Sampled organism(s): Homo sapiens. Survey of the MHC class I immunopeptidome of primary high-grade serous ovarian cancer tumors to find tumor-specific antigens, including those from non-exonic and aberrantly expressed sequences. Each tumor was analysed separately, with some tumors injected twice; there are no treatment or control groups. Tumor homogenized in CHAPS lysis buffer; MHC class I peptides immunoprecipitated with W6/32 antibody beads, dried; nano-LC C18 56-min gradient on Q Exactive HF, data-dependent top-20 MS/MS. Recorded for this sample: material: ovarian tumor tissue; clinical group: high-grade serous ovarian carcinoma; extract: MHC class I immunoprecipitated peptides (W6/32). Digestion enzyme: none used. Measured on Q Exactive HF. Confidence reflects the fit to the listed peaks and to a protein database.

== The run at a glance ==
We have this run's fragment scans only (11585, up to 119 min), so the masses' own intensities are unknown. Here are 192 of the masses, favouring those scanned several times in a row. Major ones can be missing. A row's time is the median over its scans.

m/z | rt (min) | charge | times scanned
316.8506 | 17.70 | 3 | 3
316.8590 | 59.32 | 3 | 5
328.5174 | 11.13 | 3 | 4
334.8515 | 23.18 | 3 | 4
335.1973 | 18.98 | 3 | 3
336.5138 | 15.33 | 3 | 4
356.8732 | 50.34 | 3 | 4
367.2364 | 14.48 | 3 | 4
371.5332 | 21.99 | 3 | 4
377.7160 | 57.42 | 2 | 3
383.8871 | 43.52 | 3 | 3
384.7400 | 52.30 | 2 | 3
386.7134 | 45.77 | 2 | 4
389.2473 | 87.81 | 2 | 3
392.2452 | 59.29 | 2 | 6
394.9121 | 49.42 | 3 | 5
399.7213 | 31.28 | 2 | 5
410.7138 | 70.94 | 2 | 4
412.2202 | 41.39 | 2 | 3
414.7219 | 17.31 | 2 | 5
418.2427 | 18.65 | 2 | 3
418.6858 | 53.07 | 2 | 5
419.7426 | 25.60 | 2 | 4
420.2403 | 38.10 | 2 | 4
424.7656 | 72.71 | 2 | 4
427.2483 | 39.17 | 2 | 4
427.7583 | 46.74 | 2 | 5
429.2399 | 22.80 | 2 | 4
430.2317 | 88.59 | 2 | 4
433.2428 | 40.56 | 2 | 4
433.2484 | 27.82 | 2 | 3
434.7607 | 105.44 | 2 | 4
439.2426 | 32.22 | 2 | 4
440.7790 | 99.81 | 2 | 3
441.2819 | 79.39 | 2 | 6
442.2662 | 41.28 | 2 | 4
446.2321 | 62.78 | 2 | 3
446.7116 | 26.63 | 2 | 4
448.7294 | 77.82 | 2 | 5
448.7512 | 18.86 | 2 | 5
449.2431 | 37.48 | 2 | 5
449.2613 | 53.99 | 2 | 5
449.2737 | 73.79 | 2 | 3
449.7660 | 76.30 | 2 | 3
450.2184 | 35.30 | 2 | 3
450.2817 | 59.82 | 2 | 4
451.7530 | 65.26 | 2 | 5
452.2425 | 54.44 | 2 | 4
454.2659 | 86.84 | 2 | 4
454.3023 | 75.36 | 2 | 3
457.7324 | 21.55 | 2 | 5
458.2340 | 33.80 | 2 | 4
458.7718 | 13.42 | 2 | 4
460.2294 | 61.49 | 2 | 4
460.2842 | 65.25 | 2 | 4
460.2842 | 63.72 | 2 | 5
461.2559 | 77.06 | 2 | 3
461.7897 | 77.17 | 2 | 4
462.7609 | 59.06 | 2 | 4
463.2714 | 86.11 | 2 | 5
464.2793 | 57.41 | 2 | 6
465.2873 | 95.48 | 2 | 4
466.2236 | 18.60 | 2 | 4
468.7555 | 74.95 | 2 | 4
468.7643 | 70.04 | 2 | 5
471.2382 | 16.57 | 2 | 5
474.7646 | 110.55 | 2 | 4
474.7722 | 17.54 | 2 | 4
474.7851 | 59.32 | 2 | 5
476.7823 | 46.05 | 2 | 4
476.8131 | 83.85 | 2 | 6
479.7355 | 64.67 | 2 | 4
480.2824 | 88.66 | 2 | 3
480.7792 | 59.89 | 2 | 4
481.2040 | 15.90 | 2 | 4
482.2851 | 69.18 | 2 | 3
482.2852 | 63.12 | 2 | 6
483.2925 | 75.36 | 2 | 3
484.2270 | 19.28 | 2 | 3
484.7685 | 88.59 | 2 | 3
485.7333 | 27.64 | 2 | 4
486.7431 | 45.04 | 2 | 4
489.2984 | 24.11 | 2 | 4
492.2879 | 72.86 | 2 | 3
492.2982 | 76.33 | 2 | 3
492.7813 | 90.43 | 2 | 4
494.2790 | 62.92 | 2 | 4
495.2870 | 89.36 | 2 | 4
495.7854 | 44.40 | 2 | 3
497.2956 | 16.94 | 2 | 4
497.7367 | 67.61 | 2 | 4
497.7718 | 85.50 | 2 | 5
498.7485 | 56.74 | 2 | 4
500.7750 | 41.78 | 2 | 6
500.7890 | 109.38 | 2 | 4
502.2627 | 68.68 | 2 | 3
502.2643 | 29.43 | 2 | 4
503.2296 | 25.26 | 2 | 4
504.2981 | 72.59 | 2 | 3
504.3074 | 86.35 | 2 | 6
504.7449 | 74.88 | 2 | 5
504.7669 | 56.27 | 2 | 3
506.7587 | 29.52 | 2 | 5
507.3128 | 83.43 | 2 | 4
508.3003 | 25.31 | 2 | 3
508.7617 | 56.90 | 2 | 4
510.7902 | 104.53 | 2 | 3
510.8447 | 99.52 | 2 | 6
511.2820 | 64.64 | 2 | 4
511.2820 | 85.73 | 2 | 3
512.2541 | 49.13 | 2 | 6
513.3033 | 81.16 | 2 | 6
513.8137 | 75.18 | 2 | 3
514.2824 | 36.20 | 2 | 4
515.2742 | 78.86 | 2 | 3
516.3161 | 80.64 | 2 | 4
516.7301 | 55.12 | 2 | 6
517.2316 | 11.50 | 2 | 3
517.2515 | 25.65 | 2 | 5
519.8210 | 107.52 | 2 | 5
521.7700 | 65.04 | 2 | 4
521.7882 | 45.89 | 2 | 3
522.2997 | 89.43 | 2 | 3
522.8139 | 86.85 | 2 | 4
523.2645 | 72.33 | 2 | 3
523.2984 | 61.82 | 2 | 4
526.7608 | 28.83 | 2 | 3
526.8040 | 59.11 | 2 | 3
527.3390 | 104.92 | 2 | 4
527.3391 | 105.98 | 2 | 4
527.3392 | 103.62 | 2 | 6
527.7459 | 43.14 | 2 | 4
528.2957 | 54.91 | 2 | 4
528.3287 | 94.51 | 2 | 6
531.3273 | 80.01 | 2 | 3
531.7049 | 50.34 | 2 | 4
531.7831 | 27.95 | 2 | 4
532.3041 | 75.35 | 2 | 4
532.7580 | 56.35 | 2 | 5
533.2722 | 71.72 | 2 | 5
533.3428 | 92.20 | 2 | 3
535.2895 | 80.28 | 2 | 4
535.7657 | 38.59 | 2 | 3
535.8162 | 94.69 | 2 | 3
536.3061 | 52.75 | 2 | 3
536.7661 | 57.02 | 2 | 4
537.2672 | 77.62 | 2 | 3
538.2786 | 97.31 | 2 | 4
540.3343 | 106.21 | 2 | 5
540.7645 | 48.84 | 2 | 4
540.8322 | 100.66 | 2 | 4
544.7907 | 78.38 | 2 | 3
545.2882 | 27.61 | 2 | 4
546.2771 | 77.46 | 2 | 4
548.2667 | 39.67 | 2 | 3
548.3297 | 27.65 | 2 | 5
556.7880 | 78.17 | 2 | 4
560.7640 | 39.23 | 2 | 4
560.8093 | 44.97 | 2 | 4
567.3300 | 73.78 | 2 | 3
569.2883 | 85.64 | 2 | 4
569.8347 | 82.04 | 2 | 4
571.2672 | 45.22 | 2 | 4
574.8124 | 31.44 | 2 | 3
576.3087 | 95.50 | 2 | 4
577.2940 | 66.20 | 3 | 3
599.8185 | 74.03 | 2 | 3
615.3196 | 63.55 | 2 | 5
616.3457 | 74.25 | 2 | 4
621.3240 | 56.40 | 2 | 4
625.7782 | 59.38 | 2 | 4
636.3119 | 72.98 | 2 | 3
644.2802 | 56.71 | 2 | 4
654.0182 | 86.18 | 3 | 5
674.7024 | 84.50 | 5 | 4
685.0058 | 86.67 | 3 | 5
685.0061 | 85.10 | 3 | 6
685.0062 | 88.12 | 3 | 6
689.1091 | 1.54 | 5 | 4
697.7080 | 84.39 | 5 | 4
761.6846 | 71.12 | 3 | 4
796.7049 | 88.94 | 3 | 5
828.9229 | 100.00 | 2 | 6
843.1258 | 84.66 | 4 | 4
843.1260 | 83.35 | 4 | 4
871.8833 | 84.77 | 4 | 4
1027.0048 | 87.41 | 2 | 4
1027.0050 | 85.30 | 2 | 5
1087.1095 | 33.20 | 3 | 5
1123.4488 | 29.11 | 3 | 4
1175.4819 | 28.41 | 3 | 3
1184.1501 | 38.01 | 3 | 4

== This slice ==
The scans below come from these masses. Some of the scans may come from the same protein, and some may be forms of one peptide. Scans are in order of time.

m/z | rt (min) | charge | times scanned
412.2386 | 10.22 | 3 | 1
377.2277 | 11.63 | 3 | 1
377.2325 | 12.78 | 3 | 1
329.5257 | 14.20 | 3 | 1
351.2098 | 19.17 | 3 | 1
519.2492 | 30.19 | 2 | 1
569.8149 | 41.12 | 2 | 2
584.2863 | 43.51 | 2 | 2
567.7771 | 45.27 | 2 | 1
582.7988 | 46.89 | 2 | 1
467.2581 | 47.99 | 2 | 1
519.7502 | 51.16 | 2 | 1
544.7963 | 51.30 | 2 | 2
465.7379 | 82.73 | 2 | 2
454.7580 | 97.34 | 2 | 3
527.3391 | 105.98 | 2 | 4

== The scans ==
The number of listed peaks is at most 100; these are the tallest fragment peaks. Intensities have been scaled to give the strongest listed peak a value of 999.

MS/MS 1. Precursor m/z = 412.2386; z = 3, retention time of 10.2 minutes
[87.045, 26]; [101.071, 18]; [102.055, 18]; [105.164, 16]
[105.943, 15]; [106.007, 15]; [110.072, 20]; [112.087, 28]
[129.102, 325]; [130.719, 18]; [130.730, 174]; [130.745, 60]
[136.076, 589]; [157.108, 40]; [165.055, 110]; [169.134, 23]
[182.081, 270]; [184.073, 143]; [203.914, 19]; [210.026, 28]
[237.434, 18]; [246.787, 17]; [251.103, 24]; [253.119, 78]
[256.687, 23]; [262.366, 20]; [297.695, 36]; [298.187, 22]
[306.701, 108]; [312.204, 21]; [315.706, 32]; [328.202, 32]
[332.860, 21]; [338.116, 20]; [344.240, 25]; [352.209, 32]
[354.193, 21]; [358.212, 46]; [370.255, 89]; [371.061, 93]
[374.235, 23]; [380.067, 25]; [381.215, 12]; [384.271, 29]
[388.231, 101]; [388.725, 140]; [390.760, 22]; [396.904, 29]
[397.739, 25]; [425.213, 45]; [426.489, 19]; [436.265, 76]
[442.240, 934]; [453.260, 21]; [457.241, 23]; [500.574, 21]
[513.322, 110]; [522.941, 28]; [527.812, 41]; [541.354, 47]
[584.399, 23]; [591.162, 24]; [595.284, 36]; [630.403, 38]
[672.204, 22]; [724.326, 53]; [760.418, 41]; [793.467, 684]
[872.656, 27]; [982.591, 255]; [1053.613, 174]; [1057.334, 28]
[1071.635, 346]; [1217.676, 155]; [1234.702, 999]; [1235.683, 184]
Peaks accounted for: 182.081 -> y1 +Y, 253.119 -> y2 +A, 381.215 -> y3 +K, 793.467 -> y6 +QRK, 442.240 -> b4, 982.591 -> b8, 388.725 -> y6-17^2+, 425.213 -> b4-17, 1234.702 -> precursor, 541.354 -> internal QRKK, 101.071 -> imm Q, 112.087 -> imm R-17, 136.076 -> imm Y
Leading candidate: RVADQRKKAY [good]
From: Cytochrome c oxidase subunit 6C (COX6C, P09669)

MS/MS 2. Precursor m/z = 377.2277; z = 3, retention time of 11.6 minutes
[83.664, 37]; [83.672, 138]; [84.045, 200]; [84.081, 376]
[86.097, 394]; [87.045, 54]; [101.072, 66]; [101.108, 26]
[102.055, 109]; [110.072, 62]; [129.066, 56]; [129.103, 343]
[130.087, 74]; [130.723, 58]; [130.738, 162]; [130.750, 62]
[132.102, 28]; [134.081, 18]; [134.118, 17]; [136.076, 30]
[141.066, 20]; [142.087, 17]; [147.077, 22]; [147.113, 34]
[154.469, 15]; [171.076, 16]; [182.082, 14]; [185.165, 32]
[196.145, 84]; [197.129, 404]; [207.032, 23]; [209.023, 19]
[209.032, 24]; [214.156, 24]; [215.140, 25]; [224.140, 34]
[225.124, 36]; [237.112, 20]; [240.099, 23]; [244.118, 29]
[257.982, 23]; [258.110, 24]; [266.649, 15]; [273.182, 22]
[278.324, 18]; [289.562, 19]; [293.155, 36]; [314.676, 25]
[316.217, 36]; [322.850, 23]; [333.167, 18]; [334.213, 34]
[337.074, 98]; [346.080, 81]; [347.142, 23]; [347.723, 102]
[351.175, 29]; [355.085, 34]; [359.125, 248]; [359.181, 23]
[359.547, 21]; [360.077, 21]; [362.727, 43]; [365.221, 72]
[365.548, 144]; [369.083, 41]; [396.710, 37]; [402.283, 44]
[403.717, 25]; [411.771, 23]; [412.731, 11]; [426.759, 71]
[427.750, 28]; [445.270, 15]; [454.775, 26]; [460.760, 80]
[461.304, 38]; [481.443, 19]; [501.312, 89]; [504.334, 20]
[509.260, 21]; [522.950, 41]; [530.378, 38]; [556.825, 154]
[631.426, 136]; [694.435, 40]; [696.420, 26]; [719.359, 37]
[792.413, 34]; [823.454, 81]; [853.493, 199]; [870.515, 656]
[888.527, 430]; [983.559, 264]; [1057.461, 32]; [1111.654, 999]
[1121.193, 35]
Peaks accounted for: 147.113 -> y1 +K, 402.283 -> y3 +RV, 530.378 -> y4 +K, 631.426 -> y5 +T, 316.217 -> y5^2+, 888.527 -> y7 +EQ, 501.312 -> y8^2+ +L, 983.559 -> b8, 129.103 -> y1-18, 130.087 -> y1-17, 870.515 -> y7-18, 224.140 -> b2-18, 225.124 -> b2-17, 101.072 -> a1, 214.156 -> a2, 84.045 -> imm E-18, 84.081 -> imm K-17, 86.097 -> imm L/I, 101.108 -> imm K, 102.055 -> imm E
Leading candidate: QLEQTKRVK [firm]
From: Myosin-9 (MYH9, P35579)

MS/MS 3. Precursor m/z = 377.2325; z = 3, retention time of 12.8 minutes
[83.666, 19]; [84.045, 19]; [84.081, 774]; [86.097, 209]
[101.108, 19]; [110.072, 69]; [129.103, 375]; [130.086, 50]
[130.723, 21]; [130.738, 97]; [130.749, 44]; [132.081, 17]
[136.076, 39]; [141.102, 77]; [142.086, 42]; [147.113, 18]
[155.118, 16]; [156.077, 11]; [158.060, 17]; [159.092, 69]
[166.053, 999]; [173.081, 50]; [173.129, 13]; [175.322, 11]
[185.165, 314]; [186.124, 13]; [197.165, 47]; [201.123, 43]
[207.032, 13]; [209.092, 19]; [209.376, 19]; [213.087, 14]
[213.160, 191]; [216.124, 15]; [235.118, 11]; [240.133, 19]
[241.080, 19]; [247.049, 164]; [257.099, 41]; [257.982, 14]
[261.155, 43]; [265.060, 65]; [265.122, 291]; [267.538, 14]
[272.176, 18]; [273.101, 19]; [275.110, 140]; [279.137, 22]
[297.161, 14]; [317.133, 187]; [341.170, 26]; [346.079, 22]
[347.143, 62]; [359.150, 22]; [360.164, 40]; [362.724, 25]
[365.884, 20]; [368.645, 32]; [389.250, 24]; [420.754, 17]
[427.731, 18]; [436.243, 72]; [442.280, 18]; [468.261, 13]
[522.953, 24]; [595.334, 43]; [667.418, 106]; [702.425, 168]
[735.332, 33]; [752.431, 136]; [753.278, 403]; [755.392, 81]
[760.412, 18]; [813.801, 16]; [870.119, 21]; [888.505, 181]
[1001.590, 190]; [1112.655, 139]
Peaks accounted for: 147.113 -> y1 +K, 261.155 -> y2 +N, 389.250 -> y3 +K, 702.425 -> y6 +GKQ, 888.505 -> y7 +W, 1001.590 -> y8 +L, 129.103 -> y1-18, 130.086 -> y1-17, 436.243 -> y7-17^2+, 468.261 -> b4-17, 101.108 -> a1, 84.045 -> imm Q-17, 84.081 -> imm K-17, 86.097 -> imm L/I, 159.092 -> imm W
Leading candidate: KLWGKQKNK [firm]
From: ETS-related transcription factor Elf-4 (ELF4, Q99607)

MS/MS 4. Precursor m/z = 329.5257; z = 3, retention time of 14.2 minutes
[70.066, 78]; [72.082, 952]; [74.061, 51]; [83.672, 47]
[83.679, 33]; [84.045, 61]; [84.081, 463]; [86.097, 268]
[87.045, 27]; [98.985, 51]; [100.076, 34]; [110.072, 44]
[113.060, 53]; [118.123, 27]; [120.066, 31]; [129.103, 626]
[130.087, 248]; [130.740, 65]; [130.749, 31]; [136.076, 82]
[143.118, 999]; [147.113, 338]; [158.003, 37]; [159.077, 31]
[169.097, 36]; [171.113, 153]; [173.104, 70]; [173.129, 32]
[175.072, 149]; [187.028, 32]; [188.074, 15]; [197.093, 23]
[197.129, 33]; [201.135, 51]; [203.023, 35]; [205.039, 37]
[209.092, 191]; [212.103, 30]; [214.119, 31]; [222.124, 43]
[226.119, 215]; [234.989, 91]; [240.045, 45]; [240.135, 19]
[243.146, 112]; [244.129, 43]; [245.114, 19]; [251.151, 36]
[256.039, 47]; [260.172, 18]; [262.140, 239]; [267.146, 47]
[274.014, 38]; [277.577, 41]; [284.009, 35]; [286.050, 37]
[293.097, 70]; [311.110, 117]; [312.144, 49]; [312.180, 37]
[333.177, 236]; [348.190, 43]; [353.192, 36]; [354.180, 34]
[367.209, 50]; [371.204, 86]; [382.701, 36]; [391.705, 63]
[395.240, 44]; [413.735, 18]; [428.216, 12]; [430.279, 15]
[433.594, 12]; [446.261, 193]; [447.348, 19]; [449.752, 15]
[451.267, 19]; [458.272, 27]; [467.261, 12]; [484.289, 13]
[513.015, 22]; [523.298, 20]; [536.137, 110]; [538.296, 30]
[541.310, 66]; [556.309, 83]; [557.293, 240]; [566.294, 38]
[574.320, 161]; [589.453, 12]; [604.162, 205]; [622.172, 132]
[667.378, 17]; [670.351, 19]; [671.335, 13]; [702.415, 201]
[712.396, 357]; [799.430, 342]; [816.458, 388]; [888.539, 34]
Peaks accounted for: 147.113 -> y1 +K, 74.061 -> y1^2+, 262.140 -> y2 +D, 333.177 -> y3 +A, 446.261 -> y4 +L, 574.320 -> y5 +Q, 702.415 -> y6 +K, 816.458 -> y7 +N, 458.272 -> y8^2+ +V, 171.113 -> b2 +AV, 541.310 -> b5 +NKQ, 129.103 -> y1-18, 130.087 -> y1-17, 244.129 -> y2-18, 245.114 -> y2-17, 556.309 -> y5-18, 557.293 -> y5-17, 799.430 -> y7-17, 449.752 -> y8-17^2+, 267.146 -> b3-18, 395.240 -> b4-18, 523.298 -> b5-18, 143.118 -> a2, 214.119 -> internal VN, 243.146 -> internal NK, 371.204 -> internal NKQ, 428.216 -> internal QLAD, 484.289 -> internal NKQL, 72.082 -> imm V, 84.045 -> imm Q-17, 84.081 -> imm K-17, 86.097 -> imm L/I
Leading candidate: AVNKQLADK [firm]
From: Cytosolic iron-sulfur assembly component 2B (CIAO2B, Q9Y3D0)

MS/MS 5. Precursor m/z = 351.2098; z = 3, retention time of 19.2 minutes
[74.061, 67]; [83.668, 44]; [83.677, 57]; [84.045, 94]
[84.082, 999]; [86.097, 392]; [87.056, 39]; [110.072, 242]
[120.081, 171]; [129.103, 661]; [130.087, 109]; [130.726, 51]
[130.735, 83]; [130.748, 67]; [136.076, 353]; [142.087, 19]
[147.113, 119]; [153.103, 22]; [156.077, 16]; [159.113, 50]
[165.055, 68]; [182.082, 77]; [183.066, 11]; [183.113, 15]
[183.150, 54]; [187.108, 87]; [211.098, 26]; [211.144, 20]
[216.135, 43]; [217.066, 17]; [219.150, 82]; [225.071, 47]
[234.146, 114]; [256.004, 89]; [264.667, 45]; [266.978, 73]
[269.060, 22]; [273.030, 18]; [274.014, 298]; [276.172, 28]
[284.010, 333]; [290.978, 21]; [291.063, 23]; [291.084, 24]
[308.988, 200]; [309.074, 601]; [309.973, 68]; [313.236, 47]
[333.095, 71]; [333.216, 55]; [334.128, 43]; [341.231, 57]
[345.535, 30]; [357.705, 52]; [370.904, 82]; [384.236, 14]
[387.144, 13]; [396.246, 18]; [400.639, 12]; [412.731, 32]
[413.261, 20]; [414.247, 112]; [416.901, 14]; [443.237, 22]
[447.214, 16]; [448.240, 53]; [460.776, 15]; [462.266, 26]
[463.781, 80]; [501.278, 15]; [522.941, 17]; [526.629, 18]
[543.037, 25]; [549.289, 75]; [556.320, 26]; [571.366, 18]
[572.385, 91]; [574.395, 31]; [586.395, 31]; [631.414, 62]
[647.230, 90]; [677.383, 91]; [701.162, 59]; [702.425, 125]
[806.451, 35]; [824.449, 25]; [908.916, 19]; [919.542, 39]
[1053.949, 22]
Peaks accounted for: 147.113 -> y1 +K, 74.061 -> y1^2+, 234.146 -> y2 +S, 333.216 -> y3 +V, 448.240 -> y4 +D, 549.289 -> y5 +T, 677.383 -> y6 +K, 824.449 -> y7 +F, 412.731 -> y7^2+, 462.266 -> y8^2+ +V, 129.103 -> y1-18, 130.087 -> y1-17, 216.135 -> y2-18, 806.451 -> y7-18, 211.144 -> b2-17, 345.535 -> precursor-17^3+, 84.082 -> imm K-17, 120.081 -> imm F
Leading candidate: KVFKTDVSK [good]
From: OTU domain-containing protein 4 (OTUD4, Q01804)

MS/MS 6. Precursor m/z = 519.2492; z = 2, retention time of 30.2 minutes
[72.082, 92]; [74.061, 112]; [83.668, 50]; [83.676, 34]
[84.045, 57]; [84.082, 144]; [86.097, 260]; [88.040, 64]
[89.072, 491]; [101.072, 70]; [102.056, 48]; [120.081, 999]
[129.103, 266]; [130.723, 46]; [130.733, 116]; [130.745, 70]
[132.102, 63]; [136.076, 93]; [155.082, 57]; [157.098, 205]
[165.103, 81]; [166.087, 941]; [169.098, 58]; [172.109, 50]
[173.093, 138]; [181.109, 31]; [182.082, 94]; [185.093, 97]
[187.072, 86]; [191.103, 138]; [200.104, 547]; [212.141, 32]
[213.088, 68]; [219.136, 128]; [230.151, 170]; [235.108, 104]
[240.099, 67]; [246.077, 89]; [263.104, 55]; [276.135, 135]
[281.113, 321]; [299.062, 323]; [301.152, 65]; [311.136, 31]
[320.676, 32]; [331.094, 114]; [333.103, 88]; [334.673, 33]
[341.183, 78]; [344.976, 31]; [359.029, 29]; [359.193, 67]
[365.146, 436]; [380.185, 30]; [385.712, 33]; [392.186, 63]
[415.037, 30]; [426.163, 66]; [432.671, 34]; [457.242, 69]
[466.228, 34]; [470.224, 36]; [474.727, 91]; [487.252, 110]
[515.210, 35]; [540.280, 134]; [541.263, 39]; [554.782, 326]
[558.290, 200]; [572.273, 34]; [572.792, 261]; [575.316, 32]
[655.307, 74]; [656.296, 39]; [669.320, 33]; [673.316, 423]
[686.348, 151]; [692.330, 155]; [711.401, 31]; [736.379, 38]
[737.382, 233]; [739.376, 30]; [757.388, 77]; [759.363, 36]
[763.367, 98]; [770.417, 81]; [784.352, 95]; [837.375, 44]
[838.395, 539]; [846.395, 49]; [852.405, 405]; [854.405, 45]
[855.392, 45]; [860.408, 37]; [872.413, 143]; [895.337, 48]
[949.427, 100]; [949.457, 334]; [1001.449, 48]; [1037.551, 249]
Peaks accounted for: 166.087 -> y1 +F, 281.113 -> y2 +D, 838.395 -> y7, 200.104 -> b2 +AQ, 301.152 -> b3 +T, 558.290 -> b5 +KE, 686.348 -> b6 +Q, 757.388 -> b7 +A, 872.413 -> b8 +D, 263.104 -> y2-18, 949.427 -> y8-17, 474.727 -> y8-18^2+, 540.280 -> b5-18, 541.263 -> b5-17, 669.320 -> b6-17, 334.673 -> b6-18^2+, 739.376 -> b7-18, 854.405 -> b8-18, 855.392 -> b8-17, 172.109 -> a2, 341.183 -> internal TKE-18, 359.193 -> internal TKE, 457.242 -> internal KEQA, 487.252 -> internal QTKE, 74.061 -> imm T, 84.045 -> imm E-18, 84.082 -> imm K-17, 88.040 -> imm D, 101.072 -> imm Q, 102.056 -> imm E, 120.081 -> imm F
Leading candidate: AQTKEQADF [firm]
From: Myosin-9 (MYH9, P35579) (or a close relative)

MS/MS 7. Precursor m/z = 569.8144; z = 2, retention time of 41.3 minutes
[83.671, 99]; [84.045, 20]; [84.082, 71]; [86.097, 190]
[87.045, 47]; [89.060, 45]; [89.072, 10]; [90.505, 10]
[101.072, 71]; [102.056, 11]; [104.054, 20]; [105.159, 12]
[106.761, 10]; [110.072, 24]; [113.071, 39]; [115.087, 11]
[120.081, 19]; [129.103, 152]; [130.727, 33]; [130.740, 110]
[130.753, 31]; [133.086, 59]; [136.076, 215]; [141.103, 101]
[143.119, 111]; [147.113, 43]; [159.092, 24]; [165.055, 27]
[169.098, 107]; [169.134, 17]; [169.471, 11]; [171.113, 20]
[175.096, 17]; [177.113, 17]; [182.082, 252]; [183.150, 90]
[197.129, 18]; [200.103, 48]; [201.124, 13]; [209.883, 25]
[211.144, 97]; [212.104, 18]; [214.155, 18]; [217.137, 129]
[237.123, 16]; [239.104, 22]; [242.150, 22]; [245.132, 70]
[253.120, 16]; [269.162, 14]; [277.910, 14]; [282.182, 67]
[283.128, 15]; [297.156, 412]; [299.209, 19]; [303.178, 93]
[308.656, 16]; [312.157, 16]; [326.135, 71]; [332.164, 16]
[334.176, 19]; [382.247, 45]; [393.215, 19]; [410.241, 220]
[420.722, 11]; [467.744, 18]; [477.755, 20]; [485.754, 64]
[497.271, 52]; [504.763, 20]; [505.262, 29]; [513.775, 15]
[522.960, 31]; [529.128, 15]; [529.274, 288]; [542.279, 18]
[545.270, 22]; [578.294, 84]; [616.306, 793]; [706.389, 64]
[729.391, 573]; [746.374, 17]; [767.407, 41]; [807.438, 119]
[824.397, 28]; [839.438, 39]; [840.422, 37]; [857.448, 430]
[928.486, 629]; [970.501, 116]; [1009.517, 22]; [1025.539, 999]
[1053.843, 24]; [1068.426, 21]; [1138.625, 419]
Peaks accounted for: 303.178 -> y3 +GRA, 529.274 -> y5 +PE, 616.306 -> y6 +S, 308.656 -> y6^2+, 729.391 -> y7 +I, 857.448 -> y8 +Q, 928.486 -> y9 +A, 1025.539 -> y10 +P, 211.144 -> b2 +IP, 282.182 -> b3 +A, 410.241 -> b4 +Q, 839.438 -> y8-18, 840.422 -> y8-17, 504.763 -> y10-17^2+, 393.215 -> b4-17, 183.150 -> a2, 382.247 -> a4, 1138.625 -> precursor, 141.103 -> internal PA-28, 169.098 -> internal PA, 200.103 -> internal AQ, 201.124 -> internal IS, 214.155 -> internal QI-28, 242.150 -> internal QI, 297.156 -> internal PAQ, 497.271 -> internal PAQIS, 84.045 -> imm E-18, 86.097 -> imm L/I, 101.072 -> imm Q, 102.056 -> imm E
Leading candidate: IPAQISPEGRA [firm]
From: Talin-1 (TLN1, Q9Y490)

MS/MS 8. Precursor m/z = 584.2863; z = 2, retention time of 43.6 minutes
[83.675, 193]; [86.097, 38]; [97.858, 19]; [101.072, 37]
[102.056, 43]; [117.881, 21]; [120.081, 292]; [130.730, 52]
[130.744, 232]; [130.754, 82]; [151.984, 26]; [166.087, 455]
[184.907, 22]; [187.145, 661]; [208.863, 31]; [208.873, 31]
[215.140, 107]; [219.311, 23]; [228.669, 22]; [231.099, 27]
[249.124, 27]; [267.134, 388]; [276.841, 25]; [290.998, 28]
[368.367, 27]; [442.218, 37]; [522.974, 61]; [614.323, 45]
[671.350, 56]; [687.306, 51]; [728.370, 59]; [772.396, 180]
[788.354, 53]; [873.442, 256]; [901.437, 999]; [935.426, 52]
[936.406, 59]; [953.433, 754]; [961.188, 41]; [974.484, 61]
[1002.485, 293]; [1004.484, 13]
Peaks accounted for: 166.087 -> y1 +F, 267.134 -> y2 +T, 953.433 -> y8, 215.140 -> b2 +TL, 614.323 -> b5 +NRE, 671.350 -> b6 +G, 772.396 -> b7 +T, 901.437 -> b8 +E, 1002.485 -> b9 +T, 249.124 -> y2-18, 935.426 -> y8-18, 936.406 -> y8-17, 442.218 -> b8-18^2+, 187.145 -> a2, 873.442 -> a8, 231.099 -> internal TE, 86.097 -> imm L/I, 102.056 -> imm E, 120.081 -> imm F
Leading candidate: TLNREGTETF [firm]
From: Talin-1 (TLN1, Q9Y490)

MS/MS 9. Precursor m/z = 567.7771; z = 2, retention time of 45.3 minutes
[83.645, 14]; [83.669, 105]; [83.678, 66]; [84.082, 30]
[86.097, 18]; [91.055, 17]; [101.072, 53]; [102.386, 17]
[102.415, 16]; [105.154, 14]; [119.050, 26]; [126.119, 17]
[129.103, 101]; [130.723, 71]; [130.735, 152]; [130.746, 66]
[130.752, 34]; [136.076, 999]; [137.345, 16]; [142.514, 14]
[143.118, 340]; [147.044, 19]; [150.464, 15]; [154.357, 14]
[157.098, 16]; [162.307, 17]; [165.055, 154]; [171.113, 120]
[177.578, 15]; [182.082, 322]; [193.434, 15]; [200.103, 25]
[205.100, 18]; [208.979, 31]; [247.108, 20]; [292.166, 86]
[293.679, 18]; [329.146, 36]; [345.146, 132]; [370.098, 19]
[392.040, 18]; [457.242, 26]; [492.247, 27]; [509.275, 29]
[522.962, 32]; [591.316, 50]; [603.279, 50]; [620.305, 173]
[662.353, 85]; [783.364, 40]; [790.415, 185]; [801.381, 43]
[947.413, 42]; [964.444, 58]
Peaks accounted for: 182.082 -> y1 +Y, 345.146 -> y2 +Y, 801.381 -> y6, 964.444 -> y7 +Y, 171.113 -> b2 +AV, 591.316 -> b5 +YKE, 662.353 -> b6 +A, 790.415 -> b7 +Q, 783.364 -> y6-18, 947.413 -> y7-17, 143.118 -> a2, 200.103 -> internal AQ, 292.166 -> internal YK, 329.146 -> internal EAQ, 457.242 -> internal KEAQ, 492.247 -> internal YKEA, 84.082 -> imm K-17, 101.072 -> imm Q, 136.076 -> imm Y
Leading candidate: AVYKEAQYY [firm]
From: BTB/POZ domain-containing protein KCTD7 (KCTD7, Q96MP8)

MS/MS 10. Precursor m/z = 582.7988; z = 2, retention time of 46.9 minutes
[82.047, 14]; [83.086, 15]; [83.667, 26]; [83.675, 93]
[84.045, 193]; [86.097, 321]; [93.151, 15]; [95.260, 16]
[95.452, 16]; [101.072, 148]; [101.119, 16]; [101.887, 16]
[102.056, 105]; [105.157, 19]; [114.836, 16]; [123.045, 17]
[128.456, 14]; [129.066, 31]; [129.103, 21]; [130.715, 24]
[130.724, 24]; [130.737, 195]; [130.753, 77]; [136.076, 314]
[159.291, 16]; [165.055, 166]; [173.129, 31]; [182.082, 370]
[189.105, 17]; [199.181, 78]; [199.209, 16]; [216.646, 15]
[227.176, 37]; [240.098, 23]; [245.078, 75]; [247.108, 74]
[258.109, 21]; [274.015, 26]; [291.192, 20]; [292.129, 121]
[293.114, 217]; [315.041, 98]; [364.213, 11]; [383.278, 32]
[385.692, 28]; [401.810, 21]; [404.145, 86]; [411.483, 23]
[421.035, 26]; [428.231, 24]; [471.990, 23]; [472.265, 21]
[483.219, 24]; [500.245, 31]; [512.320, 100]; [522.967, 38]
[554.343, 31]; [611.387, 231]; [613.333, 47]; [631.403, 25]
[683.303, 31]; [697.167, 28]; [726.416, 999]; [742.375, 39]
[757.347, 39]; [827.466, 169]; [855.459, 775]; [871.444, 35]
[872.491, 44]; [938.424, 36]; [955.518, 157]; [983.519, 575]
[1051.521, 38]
Peaks accounted for: 182.082 -> y1 +Y, 938.424 -> y7, 227.176 -> b2 +IL, 383.278 -> b3 +R, 512.320 -> b4 +E, 611.387 -> b5 +V, 726.416 -> b6 +D, 855.459 -> b7 +E, 428.231 -> b7^2+, 983.519 -> b8 +Q, 292.129 -> y2-18, 293.114 -> y2-17, 199.181 -> a2, 827.466 -> a7, 955.518 -> a8, 240.098 -> internal EQ-18, 245.078 -> internal DE, 258.109 -> internal EQ, 500.245 -> internal REVD, 84.045 -> imm E-18, 86.097 -> imm L/I, 101.072 -> imm Q, 102.056 -> imm E, 136.076 -> imm Y
Leading candidate: ILREVDEQY [firm]
From: Cerebellar degeneration-related protein 2-like (CDR2L, Q86X02)

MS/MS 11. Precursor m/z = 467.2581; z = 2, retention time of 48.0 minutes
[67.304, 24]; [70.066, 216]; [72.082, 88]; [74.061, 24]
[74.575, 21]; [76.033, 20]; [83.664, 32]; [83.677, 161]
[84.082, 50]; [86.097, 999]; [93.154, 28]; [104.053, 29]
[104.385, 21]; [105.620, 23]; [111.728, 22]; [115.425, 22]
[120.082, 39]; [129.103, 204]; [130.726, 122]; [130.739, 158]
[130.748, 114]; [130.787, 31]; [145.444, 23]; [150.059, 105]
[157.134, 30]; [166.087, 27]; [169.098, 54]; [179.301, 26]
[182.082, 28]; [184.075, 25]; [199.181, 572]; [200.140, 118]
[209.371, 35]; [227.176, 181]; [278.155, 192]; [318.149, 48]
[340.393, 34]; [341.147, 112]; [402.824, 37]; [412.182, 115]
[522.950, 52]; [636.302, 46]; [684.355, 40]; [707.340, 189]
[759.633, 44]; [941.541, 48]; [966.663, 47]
Peaks accounted for: 150.059 -> y1 +M, 278.155 -> y2 +K, 636.302 -> y6, 707.340 -> y7 +A, 227.176 -> b2 +IL, 199.181 -> a2, 200.140 -> internal AK, 74.061 -> imm T, 84.082 -> imm K-17, 86.097 -> imm L/I, 104.053 -> imm M
Leading candidate: ILADATAKM [fair]
From: Talin-1 (TLN1, Q9Y490), if the peptide is right

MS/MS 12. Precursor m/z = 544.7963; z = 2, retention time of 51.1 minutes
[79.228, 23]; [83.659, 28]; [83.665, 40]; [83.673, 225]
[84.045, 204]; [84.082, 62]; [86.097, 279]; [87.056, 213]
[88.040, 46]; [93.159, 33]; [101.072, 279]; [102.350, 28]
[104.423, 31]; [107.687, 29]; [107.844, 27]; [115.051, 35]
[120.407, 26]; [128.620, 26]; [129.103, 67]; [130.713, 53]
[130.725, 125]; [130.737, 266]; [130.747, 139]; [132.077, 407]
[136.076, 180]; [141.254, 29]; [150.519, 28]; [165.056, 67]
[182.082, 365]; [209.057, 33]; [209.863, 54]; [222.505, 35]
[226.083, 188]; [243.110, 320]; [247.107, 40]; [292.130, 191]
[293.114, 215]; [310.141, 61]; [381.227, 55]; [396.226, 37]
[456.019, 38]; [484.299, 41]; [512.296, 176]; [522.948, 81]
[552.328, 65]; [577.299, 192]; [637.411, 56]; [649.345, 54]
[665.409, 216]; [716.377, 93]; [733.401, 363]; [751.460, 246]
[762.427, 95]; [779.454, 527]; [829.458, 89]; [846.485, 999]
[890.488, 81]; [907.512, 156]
Peaks accounted for: 182.082 -> y1 +Y, 310.141 -> y2 +Q, 577.299 -> y5 +PGL, 733.401 -> y6 +R, 846.485 -> y7 +I, 243.110 -> b2 +NQ, 512.296 -> b4 +IR, 779.454 -> b7 +PGL, 907.512 -> b8 +Q, 292.130 -> y2-18, 293.114 -> y2-17, 716.377 -> y6-17, 829.458 -> y7-17, 226.083 -> b2-17, 649.345 -> b6-17, 762.427 -> b7-17, 381.227 -> b7-18^2+, 890.488 -> b8-17, 87.056 -> a1, 484.299 -> a4, 751.460 -> a7, 396.226 -> internal PGLQ, 84.045 -> imm Q-17, 86.097 -> imm L/I, 101.072 -> imm Q, 136.076 -> imm Y
Leading candidate: NQIRPGLQY [firm]
From: Spermatid perinuclear RNA-binding protein (STRBP, Q96SI9)

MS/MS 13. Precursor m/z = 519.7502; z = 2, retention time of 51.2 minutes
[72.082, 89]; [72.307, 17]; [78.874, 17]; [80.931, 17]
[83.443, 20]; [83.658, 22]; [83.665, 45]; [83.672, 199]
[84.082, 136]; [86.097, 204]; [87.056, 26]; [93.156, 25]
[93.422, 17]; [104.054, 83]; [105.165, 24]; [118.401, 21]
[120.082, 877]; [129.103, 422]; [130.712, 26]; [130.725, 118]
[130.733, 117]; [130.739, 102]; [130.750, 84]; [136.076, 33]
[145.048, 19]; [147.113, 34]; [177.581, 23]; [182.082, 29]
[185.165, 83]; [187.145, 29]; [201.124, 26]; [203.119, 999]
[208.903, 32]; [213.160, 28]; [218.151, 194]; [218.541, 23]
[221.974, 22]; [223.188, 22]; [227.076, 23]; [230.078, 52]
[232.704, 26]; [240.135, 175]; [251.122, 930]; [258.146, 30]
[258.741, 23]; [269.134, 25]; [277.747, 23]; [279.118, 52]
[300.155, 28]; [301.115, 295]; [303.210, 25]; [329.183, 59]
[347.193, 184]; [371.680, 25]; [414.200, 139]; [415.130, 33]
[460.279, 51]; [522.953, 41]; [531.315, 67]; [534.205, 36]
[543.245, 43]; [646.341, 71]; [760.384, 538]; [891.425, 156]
Peaks accounted for: 218.151 -> y2 +KA, 347.193 -> y3 +E, 460.279 -> y4 +I, 531.315 -> y5 +A, 646.341 -> y6 +D, 760.384 -> y7 +N, 891.425 -> y8 +M, 279.118 -> b2 +FM, 201.124 -> y2-17, 329.183 -> y3-18, 251.122 -> a2, 230.078 -> internal ND, 240.135 -> internal EK-18, 258.146 -> internal EK, 300.155 -> internal DAI, 301.115 -> internal NDA, 414.200 -> internal NDAI, 84.082 -> imm K-17, 86.097 -> imm L/I, 87.056 -> imm N, 104.054 -> imm M, 120.082 -> imm F
Leading candidate: FMNDAIEKA [firm]
From: U4/U6 small nuclear ribonucleoprotein Prp3 (PRPF3, O43395)

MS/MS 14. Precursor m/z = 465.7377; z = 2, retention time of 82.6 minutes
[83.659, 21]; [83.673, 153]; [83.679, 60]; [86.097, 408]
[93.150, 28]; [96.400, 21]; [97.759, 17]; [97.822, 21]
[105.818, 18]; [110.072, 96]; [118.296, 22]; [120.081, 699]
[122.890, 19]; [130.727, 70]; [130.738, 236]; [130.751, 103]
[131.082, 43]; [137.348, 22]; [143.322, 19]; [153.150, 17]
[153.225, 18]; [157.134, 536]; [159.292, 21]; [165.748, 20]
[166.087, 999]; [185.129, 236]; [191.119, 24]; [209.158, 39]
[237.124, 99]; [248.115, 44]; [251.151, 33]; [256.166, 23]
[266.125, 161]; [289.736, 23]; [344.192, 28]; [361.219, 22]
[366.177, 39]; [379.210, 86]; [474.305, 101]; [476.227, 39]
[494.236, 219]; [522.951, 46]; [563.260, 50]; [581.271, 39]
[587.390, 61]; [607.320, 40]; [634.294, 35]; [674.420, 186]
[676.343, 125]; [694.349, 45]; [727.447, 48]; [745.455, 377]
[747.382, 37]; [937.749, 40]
Peaks accounted for: 166.087 -> y1 +F, 237.124 -> y2 +A, 266.125 -> b3 +GAH, 379.210 -> b4 +L, 494.236 -> b5 +D, 607.320 -> b6 +L, 694.349 -> b7 +S, 248.115 -> b3-18, 476.227 -> b5-18, 676.343 -> b7-18, 747.382 -> b8-18, 251.151 -> internal HL, 366.177 -> internal HLD, 86.097 -> imm L/I, 110.072 -> imm H, 120.081 -> imm F
Leading candidate: GAHLDLSAF [firm]
From: Splicing factor 3A subunit 3 (SF3A3, Q12874)

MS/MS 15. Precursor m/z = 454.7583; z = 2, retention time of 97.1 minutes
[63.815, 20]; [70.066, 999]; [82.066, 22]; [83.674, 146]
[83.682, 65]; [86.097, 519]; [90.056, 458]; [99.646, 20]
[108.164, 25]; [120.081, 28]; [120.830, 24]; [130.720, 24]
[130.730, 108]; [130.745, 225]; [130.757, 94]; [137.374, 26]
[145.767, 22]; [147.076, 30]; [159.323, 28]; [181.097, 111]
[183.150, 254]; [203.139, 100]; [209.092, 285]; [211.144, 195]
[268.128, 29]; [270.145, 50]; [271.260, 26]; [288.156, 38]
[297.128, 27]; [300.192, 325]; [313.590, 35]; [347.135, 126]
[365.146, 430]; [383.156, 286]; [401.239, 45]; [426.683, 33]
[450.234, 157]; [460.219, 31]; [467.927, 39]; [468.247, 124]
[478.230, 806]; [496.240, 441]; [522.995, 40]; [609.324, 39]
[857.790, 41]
Peaks accounted for: 90.056 -> y1 +A, 203.139 -> y2 +L, 300.192 -> y3 +P, 209.092 -> b2 +[-17.0265]-QP, 383.156 -> b4 +SS, 496.240 -> b5 +L, 609.324 -> b6 +L, 365.146 -> b4-18, 478.230 -> b5-18, 181.097 -> a2, 268.128 -> a3, 468.247 -> a5, 183.150 -> internal LP-28, 211.144 -> internal LP, 270.145 -> internal SSL-18, 288.156 -> internal SSL, 401.239 -> internal SSLL, 70.066 -> imm P, 86.097 -> imm L/I
Leading candidate: [-17.0265]-QPSSLLPLA [firm]
From: Cathepsin D (CTSD, P07339)

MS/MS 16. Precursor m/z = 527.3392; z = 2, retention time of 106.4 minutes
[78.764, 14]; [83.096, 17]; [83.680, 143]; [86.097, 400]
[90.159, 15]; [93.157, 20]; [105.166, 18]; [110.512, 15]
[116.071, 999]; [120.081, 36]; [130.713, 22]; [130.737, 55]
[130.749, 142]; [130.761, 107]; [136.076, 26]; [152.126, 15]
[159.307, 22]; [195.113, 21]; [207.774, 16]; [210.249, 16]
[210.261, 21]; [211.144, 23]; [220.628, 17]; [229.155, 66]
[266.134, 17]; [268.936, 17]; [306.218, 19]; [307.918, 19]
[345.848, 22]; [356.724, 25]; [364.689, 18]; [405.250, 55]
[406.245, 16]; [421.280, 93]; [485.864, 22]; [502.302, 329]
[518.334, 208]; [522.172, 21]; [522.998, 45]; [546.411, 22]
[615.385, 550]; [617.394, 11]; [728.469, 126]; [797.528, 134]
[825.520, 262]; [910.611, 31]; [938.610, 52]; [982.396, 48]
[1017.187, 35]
Peaks accounted for: no assignments
Leading candidate: unassigned

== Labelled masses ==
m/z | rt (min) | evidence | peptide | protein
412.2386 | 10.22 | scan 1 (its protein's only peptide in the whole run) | RVADQRKKAY | COX6C (rests on one peptide)
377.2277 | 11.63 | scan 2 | QLEQTKRVK | MYH9
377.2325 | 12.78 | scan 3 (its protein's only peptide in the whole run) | KLWGKQKNK | ELF4 (rests on one peptide)
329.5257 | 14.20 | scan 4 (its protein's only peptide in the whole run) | AVNKQLADK | CIAO2B (rests on one peptide)
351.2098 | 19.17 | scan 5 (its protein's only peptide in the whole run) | KVFKTDVSK | OTUD4 (rests on one peptide)
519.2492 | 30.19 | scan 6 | AQTKEQADF | MYH9 (or a close relative)
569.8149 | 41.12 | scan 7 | IPAQISPEGRA | TLN1
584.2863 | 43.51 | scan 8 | TLNREGTETF | TLN1
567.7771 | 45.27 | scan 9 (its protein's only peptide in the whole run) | AVYKEAQYY | KCTD7 (rests on one peptide)
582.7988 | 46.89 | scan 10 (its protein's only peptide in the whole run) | ILREVDEQY | CDR2L (rests on one peptide)
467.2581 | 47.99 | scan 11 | ILADATAKM (uncertain) | TLN1, if the peptide is right
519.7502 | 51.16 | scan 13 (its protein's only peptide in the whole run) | FMNDAIEKA | PRPF3 (rests on one peptide)
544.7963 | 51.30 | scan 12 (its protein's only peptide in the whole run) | NQIRPGLQY | STRBP (rests on one peptide)
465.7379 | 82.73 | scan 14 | GAHLDLSAF | SF3A3
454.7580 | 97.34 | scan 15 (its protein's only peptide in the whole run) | [-17.0265]-QPSSLLPLA | CTSD (rests on one peptide)
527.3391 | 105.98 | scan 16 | unknown | -

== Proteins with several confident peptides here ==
- Scans 2 and 6: 2 peptides of Myosin-9 (MYH9, P35579). These scans cover residues 404-412 and 1204-1212 of its 1960 residues. 1 of the peptides could also come from a close relative.
- Scans 7 and 8: 2 peptides of Talin-1 (TLN1, Q9Y490). These scans cover residues 1584-1594 and 2003-2012 of its 2541 residues. Scan 11 may belong here too.